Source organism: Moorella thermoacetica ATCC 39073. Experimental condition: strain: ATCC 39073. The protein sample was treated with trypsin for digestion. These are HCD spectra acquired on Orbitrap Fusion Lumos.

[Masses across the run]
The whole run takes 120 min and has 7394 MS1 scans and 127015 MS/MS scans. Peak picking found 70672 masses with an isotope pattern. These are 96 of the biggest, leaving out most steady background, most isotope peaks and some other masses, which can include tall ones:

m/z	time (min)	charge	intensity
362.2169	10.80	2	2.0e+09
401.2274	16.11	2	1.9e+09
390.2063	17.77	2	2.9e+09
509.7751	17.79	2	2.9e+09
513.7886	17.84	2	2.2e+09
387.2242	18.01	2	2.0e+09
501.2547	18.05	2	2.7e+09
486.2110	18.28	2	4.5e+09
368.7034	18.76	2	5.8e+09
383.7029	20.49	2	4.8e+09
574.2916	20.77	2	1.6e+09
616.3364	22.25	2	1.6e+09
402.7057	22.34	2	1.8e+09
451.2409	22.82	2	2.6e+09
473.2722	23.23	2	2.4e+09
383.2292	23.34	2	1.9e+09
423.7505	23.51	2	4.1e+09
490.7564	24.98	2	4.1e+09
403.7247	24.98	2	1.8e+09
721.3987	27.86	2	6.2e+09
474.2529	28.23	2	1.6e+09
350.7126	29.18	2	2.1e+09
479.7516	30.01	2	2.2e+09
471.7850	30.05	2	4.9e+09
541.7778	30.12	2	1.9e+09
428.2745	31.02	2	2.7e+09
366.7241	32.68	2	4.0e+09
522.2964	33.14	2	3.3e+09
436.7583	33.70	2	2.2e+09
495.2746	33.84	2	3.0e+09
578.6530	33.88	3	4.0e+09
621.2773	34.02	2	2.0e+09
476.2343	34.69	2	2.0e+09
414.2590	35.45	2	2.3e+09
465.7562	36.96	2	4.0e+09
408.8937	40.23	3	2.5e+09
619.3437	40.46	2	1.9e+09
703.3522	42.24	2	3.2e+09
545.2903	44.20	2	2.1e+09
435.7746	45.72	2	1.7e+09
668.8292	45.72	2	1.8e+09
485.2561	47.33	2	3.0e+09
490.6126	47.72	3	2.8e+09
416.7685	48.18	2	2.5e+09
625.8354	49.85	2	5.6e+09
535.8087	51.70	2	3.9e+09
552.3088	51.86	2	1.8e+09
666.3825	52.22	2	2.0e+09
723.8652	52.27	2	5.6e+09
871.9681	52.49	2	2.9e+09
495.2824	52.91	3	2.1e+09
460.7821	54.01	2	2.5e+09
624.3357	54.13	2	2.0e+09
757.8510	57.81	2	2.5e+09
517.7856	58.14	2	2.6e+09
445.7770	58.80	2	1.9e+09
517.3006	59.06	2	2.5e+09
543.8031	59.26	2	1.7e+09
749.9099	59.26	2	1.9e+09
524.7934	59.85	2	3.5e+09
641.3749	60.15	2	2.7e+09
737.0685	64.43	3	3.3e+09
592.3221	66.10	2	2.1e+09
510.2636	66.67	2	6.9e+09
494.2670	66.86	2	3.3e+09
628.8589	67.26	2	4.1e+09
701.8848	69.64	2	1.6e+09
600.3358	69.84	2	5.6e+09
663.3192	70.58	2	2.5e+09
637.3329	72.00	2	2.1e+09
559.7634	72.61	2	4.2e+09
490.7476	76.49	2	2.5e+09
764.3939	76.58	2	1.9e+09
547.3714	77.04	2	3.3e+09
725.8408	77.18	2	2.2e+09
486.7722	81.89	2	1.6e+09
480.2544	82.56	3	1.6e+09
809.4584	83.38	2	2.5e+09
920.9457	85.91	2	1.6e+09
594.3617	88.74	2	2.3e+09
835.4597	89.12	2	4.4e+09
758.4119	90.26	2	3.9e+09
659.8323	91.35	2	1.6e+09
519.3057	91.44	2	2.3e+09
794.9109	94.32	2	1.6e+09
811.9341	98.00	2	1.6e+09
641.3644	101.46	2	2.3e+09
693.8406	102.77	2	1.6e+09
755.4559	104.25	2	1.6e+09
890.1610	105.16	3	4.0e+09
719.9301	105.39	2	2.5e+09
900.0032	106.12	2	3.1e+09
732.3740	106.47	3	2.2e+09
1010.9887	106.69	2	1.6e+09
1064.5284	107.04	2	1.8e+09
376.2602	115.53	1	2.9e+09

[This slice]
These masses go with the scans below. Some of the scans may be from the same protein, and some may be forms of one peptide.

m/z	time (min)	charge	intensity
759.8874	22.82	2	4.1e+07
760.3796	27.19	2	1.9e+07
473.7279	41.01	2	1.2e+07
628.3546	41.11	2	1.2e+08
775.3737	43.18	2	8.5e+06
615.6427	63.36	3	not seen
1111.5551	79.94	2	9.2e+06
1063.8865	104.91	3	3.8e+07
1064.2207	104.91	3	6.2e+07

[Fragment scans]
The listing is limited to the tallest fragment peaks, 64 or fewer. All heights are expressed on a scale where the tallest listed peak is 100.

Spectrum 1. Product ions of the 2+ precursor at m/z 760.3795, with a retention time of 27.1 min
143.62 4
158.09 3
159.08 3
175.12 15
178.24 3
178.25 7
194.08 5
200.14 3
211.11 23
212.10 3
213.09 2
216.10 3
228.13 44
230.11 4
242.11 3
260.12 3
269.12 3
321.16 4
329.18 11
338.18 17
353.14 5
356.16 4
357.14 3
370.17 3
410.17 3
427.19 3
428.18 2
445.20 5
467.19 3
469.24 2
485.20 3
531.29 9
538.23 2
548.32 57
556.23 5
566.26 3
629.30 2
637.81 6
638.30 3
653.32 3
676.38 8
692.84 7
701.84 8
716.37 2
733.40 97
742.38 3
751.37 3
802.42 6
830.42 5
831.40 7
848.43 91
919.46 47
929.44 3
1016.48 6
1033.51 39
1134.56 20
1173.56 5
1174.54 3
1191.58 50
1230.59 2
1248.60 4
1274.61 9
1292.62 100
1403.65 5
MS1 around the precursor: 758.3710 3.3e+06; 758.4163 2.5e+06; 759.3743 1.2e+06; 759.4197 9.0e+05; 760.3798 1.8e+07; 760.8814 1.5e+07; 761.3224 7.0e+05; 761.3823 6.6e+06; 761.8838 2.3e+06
Sequence: VQTGTNAN[+0.9840]GQPIYR (firm)
From: DUF1659 domain-containing protein (Moth_1793, Q2RHJ5)
Peak labels:
158.09: y1-NH3
159.08: internal-TG
175.12: y1
200.14: a2
211.11: b2-NH3
212.10: internal-QT-H2O
216.10: internal-TN
228.13: b2
230.11: internal-QT
242.11: internal-TGT-H2O
260.12: internal-TGT
321.16: y2-NH3
329.18: b3
338.18: y2
469.24: b5-H2O
531.29: y4-NH3
548.32: y4
637.81: y12-H2O++
638.30: y12-NH3++
676.38: y5
701.84: y13-H2O++
716.37: y6-NH3
733.40: y6
751.37: precursor-H2O++
831.40: y7-NH3
848.43: y7
919.46: y8
1016.48: y9-NH3
1033.51: y9
1134.56: y10
1173.56: y11-H2O
1191.58: y11
1274.61: y12-H2O
1292.62: y12
1403.65: y13-NH3

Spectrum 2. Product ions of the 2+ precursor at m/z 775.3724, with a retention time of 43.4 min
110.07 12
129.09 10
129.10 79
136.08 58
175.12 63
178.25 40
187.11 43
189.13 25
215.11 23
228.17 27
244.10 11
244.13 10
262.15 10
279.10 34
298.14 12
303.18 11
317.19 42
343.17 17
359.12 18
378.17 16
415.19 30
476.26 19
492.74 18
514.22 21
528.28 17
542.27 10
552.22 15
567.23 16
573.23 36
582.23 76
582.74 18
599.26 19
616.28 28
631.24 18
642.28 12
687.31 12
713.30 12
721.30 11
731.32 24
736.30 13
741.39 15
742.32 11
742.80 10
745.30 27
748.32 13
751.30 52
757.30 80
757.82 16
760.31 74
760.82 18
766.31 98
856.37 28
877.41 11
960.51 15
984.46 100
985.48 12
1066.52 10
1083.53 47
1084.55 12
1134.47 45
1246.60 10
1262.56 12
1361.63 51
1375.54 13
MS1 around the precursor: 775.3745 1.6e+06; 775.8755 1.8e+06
Sequence: VKPEATDQDVYDVA (fair)
From: DUF1659 domain-containing protein (Moth_1793, Q2RHJ5), if the peptide is right
Peak labels:
136.08: Y immonium
189.13: y2
228.17: b2
298.14: internal-PEA
343.17: internal-QDV
359.12: internal-DQD
378.17: internal-DVY
492.74: b9++
542.27: b10++
642.28: internal-PEATDQ
741.39: b7
984.46: b9
1066.52: b10-NH3
1083.53: b10
1246.60: b11
1361.63: b12

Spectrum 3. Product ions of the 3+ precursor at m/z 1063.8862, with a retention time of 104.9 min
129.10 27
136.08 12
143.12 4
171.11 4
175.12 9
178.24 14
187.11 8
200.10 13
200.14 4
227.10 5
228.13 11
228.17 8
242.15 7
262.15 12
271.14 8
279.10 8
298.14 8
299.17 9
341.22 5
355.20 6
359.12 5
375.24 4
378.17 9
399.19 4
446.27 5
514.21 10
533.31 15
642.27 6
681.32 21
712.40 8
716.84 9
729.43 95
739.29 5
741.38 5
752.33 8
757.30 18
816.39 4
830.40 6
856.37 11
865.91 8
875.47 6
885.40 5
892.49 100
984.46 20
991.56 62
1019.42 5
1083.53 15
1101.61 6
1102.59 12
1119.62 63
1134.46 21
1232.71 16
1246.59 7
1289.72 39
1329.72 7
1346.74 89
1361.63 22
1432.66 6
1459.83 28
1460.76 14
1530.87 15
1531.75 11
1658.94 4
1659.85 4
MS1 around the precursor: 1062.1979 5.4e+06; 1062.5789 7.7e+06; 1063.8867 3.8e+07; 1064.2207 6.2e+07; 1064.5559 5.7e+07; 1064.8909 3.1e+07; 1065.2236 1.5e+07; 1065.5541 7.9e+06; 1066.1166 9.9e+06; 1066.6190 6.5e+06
Sequence: VKPEATDQDVYDVAQALGGLQVYPVSAISR (firm)
From: DUF1659 domain-containing protein (Moth_1793, Q2RHJ5)
Peak labels:
136.08: Y immonium
143.12: internal-VA-CO
171.11: internal-VA
175.12: y1
187.11: internal-VS
200.10: internal-AQ
200.14: internal-QV-CO
227.10: internal-PE
228.13: internal-QV
228.17: b2
242.15: internal-LQ
262.15: y2
271.14: internal-AQA
279.10: internal-YD
298.14: internal-PEA
299.17: internal-VAQ
341.22: internal-LQV
355.20: internal-KPE
359.12: internal-DQD
375.24: y3
378.17: internal-DVY
399.19: internal-PEAT
446.27: y4
514.21: internal-PEATD
533.31: y5
642.27: internal-PEATDQ
681.32: b12++
712.40: y7-NH3
729.43: y7
741.38: b7
830.40: b15++
865.91: b16++
875.47: y8-NH3
892.49: y8
984.46: b9
991.56: y9
1083.53: b10
1101.61: y10-H2O
1102.59: y10-NH3
1119.62: y10
1232.71: y11
1246.59: b11
1289.72: y12
1329.72: y13-NH3
1346.74: y13
1361.63: b12
1459.83: y14
1530.87: y15

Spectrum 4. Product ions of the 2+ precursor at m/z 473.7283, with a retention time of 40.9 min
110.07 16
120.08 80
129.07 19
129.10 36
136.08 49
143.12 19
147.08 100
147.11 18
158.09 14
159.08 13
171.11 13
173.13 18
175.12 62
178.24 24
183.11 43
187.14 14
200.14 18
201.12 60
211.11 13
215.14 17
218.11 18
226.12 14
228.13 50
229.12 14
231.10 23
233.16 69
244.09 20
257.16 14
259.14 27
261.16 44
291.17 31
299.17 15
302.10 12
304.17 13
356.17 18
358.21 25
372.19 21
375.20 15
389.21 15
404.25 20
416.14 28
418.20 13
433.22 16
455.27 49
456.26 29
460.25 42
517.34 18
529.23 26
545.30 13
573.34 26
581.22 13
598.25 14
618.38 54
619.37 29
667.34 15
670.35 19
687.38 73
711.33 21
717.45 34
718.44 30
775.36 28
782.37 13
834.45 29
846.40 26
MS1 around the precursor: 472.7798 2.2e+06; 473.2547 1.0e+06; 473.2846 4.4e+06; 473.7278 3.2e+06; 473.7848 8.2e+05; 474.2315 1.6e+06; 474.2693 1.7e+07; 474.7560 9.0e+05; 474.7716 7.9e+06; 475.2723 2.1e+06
Sequence: INEGDLSAGA (fair)
From: DUF1659 domain-containing protein (Moth_1793, Q2RHJ5), if the peptide is right
Peak labels:
129.07: y2-H2O
147.08: y2
200.14: a2
211.11: b2-NH3
218.11: y3
228.13: b2
529.23: b5
711.33: b7-H2O
782.37: b8-H2O
Probable co-eluting peptide: LFNLAQNK [z=2] - y1 147.11, b2 261.16, y3 389.21, y4 460.25, y5 573.34, b6 687.38, y7 834.45

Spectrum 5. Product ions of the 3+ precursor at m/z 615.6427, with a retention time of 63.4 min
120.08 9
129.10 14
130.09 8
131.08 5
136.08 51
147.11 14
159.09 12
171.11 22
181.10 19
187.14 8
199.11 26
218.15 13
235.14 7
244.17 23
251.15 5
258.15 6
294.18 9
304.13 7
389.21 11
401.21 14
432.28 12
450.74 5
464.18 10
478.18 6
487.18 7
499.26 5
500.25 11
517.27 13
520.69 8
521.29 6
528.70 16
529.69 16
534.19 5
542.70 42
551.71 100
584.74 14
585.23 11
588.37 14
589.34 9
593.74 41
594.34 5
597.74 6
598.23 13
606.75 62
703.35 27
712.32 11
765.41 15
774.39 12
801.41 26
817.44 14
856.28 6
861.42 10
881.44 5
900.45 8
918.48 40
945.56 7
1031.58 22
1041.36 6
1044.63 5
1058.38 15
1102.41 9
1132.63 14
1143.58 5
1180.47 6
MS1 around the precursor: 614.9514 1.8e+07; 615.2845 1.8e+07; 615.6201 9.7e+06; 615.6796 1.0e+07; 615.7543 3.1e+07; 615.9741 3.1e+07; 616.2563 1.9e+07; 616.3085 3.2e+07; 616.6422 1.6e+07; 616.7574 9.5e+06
Sequence: not identified
Some peaks fit a peptide that may have been co-isolated: FPHLVGNYGSAWQNQK [z=3] - y1 147.11, y3 389.21, y4 517.27, b5 594.34, y5 703.35, b7 765.41, y6 774.39, y7 861.42

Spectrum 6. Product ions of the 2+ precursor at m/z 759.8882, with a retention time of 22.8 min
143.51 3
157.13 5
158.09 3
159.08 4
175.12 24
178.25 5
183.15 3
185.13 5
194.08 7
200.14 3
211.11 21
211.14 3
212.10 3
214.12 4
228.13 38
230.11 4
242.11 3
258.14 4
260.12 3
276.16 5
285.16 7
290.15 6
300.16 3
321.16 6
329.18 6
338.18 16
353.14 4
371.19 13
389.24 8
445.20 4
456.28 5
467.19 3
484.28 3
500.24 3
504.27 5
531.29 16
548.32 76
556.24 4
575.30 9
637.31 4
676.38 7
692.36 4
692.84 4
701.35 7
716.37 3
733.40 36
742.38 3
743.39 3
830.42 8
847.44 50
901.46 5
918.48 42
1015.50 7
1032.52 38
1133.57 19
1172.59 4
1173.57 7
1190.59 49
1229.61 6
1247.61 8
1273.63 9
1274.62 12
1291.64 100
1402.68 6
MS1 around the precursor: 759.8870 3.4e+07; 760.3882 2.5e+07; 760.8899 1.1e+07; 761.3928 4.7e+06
Compared with scan 1, the neutral mass is about 0.98 Da lighter. The peaks in common include scan 1's b2, b3, y1, y2, y4, y5 and y6. Moved by the same mass: scan 1's y7 to 847.44, y8 to 918.48, y9 to 1032.52, y10 to 1133.57, y11 to 1190.59.
Sequence: VQTGTNANGQPIYR (firm)
From: DUF1659 domain-containing protein (Moth_1793, Q2RHJ5)
Peak labels:
158.09: y1-NH3
159.08: internal-TG
175.12: y1
200.14: a2
211.11: b2-NH3
212.10: internal-QT-H2O
228.13: b2
230.11: internal-QT
242.11: internal-TGT-H2O
260.12: internal-TGT
321.16: y2-NH3
329.18: b3
338.18: y2
531.29: y4-NH3
548.32: y4
676.38: y5
701.35: y13-H2O++
716.37: y6-NH3
733.40: y6
830.42: y7-NH3
847.44: y7
901.46: y8-NH3
918.48: y8
1015.50: y9-NH3
1032.52: y9
1133.57: y10
1172.59: y11-H2O
1173.57: y11-NH3
1190.59: y11
1273.63: y12-H2O
1274.62: y12-NH3
1291.64: y12
1402.68: y13-NH3

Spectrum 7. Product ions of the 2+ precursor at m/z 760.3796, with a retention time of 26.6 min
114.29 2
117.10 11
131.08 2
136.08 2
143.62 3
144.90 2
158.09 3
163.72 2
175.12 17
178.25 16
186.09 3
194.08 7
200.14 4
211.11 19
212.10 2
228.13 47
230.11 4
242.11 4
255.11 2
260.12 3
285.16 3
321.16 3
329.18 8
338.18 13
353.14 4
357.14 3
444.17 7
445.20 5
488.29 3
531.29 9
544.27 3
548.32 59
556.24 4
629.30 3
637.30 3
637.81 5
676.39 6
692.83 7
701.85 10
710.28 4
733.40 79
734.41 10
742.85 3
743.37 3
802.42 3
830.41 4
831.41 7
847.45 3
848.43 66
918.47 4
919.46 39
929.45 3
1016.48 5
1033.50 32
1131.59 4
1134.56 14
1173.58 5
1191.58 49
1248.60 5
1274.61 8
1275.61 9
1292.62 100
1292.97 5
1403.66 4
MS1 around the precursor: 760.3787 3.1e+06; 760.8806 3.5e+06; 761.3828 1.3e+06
Same precursor as scan 1 and at about the same time. Shared peaks include scan 1's y4, y6, y7, y8, y9, y10, y11 and y12.
Sequence: VQTGTNAN[+0.9840]GQPIYR (firm)
From: DUF1659 domain-containing protein (Moth_1793, Q2RHJ5)
Peak labels:
136.08: Y immonium
158.09: y1-NH3
175.12: y1
186.09: internal-NA
200.14: a2
211.11: b2-NH3
212.10: internal-QT-H2O
228.13: b2
230.11: internal-QT
242.11: internal-TGT-H2O
260.12: internal-TGT
321.16: y2-NH3
329.18: b3
338.18: y2
531.29: y4-NH3
548.32: y4
637.81: y12-H2O++
701.85: y13-H2O++
733.40: y6
831.41: y7-NH3
848.43: y7
919.46: y8
1016.48: y9-NH3
1033.50: y9
1134.56: y10
1191.58: y11
1274.61: y12-H2O
1275.61: y12-NH3
1292.62: y12
1403.66: y13-NH3

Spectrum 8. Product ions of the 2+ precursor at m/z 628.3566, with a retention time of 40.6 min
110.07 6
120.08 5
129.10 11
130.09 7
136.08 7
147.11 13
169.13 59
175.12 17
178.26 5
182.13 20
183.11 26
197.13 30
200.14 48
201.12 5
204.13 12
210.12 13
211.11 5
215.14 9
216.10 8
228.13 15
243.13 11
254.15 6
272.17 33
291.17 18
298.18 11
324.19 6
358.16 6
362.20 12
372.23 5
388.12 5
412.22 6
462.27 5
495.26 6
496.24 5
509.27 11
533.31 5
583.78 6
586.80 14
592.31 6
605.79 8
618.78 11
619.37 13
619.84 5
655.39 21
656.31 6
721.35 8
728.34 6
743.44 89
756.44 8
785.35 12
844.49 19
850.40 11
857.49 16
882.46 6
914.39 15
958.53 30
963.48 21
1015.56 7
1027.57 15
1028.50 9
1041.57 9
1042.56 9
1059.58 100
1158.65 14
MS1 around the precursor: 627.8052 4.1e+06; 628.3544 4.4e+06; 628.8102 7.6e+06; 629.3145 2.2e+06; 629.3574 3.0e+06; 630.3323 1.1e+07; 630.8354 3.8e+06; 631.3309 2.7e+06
Sequence: PVTNTPLASSLR (firm)
From: DUF1659 domain-containing protein (Moth_1793, Q2RHJ5)
Peak labels:
169.13: a2
175.12: y1
183.11: internal-VT-H2O
197.13: b2
201.12: internal-VT
216.10: internal-TN
298.18: b3
372.23: y7++
412.22: b4
462.27: y4
495.26: b5-H2O
496.24: b5-NH3
533.31: y5
592.31: b6-H2O
619.84: precursor-NH3++
743.44: y7
844.49: y8
958.53: y9
1041.57: y10-H2O
1042.56: y10-NH3
1059.58: y10
1158.65: y11
Probable co-eluting peptide: QVLEEM[+15.9949]FASGK [z=2] - y1 147.11, y2 204.13, b2 228.13, y3 291.17, y4 362.20, y5 509.27, y6 656.31, y7 785.35, y8 914.39

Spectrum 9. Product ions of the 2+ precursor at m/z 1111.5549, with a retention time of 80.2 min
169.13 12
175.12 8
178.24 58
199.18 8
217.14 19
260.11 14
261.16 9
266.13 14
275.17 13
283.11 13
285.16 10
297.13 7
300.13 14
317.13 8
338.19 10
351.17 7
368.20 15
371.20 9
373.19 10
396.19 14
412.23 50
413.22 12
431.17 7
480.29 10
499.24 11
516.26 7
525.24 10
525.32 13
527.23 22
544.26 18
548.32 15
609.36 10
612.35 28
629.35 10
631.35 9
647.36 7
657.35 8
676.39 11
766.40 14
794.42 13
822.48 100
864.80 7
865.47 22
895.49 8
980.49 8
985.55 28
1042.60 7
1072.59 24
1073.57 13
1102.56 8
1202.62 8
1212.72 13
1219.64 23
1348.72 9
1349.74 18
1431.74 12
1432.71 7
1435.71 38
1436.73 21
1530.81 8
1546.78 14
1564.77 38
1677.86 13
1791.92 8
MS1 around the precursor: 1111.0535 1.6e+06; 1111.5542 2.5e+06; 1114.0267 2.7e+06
Sequence: unidentified

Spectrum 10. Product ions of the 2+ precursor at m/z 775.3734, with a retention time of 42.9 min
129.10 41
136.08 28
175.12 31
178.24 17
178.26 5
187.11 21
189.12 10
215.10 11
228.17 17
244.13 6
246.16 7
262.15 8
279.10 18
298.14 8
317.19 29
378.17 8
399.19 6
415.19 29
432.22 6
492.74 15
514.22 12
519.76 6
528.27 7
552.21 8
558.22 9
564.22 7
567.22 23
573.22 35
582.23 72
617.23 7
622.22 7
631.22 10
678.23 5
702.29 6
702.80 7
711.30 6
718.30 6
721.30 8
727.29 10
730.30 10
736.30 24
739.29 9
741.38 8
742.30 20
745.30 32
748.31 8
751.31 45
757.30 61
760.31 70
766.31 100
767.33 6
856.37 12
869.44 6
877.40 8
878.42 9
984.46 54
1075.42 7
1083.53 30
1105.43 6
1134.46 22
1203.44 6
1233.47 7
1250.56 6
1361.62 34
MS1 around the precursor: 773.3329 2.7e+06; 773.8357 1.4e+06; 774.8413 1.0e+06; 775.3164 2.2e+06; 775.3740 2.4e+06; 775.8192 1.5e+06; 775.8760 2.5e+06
Relative to scan 3, the neutral mass is about 1639.90 Da lighter. The peaks in common include that scan's b2, b7, b9, b10 and b12.
Sequence: VKPEATDQDVYDVA (good)
From: DUF1659 domain-containing protein (Moth_1793, Q2RHJ5)
Peak labels:
136.08: Y immonium
189.12: y2
228.17: b2
492.74: b9++
741.38: b7
869.44: b8
984.46: b9
1083.53: b10
1361.62: b12

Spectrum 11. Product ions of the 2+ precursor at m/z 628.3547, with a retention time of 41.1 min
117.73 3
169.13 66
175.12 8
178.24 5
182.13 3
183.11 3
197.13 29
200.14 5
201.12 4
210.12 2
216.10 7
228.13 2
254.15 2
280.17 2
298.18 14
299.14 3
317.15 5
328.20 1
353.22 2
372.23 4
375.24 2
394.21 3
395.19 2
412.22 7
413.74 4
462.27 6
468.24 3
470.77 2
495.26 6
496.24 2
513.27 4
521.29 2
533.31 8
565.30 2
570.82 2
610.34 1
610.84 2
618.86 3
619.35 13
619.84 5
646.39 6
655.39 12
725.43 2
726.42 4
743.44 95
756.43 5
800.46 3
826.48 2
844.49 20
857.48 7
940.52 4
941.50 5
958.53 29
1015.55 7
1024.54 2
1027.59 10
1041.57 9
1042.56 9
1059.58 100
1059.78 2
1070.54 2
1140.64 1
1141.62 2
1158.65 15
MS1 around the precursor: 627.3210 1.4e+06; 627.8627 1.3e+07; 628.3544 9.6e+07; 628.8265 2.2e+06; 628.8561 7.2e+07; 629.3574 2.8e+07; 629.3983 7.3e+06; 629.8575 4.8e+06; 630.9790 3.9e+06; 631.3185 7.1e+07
Same precursor as scan 8. The peaks in common include scan 8's y4, y5, y7, y7++, y8, y9, y10 and y11.
Sequence: PVTNTPLASSLR (firm)
From: DUF1659 domain-containing protein (Moth_1793, Q2RHJ5)
Peak labels:
169.13: a2
175.12: y1
183.11: internal-VT-H2O
197.13: b2
201.12: internal-VT
216.10: internal-TN
280.17: b3-H2O
298.18: b3
299.14: internal-TNT-H2O
317.15: internal-TNT
372.23: y7++
375.24: y3
394.21: b4-H2O
395.19: b4-NH3
412.22: b4
413.74: y8-H2O++
462.27: y4
470.77: y9-H2O++
495.26: b5-H2O
496.24: b5-NH3
513.27: b5
521.29: y10-H2O++
533.31: y5
570.82: y11-H2O++
619.35: precursor-H2O++
619.84: precursor-NH3++
646.39: y6
725.43: y7-H2O
726.42: y7-NH3
743.44: y7
826.48: y8-H2O
844.49: y8
940.52: y9-H2O
941.50: y9-NH3
958.53: y9
1041.57: y10-H2O
1042.56: y10-NH3
1059.58: y10
1140.64: y11-H2O
1141.62: y11-NH3
1158.65: y11

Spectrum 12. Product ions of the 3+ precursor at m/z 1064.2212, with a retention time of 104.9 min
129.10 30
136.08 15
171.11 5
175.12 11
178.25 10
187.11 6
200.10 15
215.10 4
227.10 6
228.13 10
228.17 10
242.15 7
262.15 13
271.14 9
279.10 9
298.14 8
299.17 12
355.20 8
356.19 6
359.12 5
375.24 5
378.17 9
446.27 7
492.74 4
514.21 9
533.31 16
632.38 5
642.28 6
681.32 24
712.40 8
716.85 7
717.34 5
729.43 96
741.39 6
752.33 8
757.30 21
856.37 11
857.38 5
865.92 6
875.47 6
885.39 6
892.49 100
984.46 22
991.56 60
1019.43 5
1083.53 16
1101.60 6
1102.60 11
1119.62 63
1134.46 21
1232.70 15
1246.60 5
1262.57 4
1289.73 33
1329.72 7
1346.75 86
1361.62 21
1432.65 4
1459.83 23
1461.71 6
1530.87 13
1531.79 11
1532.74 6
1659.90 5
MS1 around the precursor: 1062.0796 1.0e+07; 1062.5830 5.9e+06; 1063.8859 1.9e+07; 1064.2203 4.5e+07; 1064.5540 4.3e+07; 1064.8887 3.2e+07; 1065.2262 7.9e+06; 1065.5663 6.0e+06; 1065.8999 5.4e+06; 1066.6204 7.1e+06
Sequence: VKPEATDQDVYDVAQALGGLQVYPVSAISR via the M+1 peak (firm)
From: DUF1659 domain-containing protein (Moth_1793, Q2RHJ5)
Peak labels:
136.08: Y immonium
171.11: internal-VA
175.12: y1
187.11: internal-VS
200.10: internal-AQ
215.10: internal-DV
227.10: internal-PE
228.13: internal-QV
228.17: b2
242.15: internal-LQ
262.15: y2
271.14: internal-AQA
279.10: internal-YD
298.14: internal-PEA
299.17: internal-VAQ
355.20: internal-KPE
356.19: internal-GGLQ
359.12: internal-DQD
375.24: y3
378.17: internal-DVY
446.27: y4
492.74: b9++
514.21: internal-PEATD
533.31: y5
642.28: internal-PEATDQ
681.32: b12++
712.40: y7-NH3
729.43: y7
741.39: b7
865.92: b16++
875.47: y8-NH3
892.49: y8
984.46: b9
991.56: y9
1083.53: b10
1101.60: y10-H2O
1102.60: y10-NH3
1119.62: y10
1232.70: y11
1246.60: b11
1289.73: y12
1329.72: y13-NH3
1346.75: y13
1361.62: b12
1459.83: y14
1530.87: y15

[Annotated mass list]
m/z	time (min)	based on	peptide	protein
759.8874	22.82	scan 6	VQTGTNANGQPIYR	DUF1659 domain-containing protein (Q2RHJ5)
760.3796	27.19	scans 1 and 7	VQTGTNAN[+0.9840]GQPIYR	DUF1659 domain-containing protein (Q2RHJ5)
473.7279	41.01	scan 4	INEGDLSAGA (uncertain)	DUF1659 domain-containing protein (Q2RHJ5), if the peptide is right
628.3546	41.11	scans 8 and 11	PVTNTPLASSLR	DUF1659 domain-containing protein (Q2RHJ5)
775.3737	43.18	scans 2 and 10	VKPEATDQDVYDVA	DUF1659 domain-containing protein (Q2RHJ5)
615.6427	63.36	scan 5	unlabelled	-
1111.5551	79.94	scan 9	unlabelled	-
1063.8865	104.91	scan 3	VKPEATDQDVYDVAQALGGLQVYPVSAISR	DUF1659 domain-containing protein (Q2RHJ5)
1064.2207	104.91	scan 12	VKPEATDQDVYDVAQALGGLQVYPVSAISR via the M+1 peak	DUF1659 domain-containing protein (Q2RHJ5)

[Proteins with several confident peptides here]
- Scans 1, 3, 6, 7, 8, 10, 11 and 12: 4 peptides of DUF1659 domain-containing protein (Moth_1793, Q2RHJ5). These scans cover residues 2-13, 16-29 and 36-65 of its 75 residues. Scans 2 and 4 may belong here too.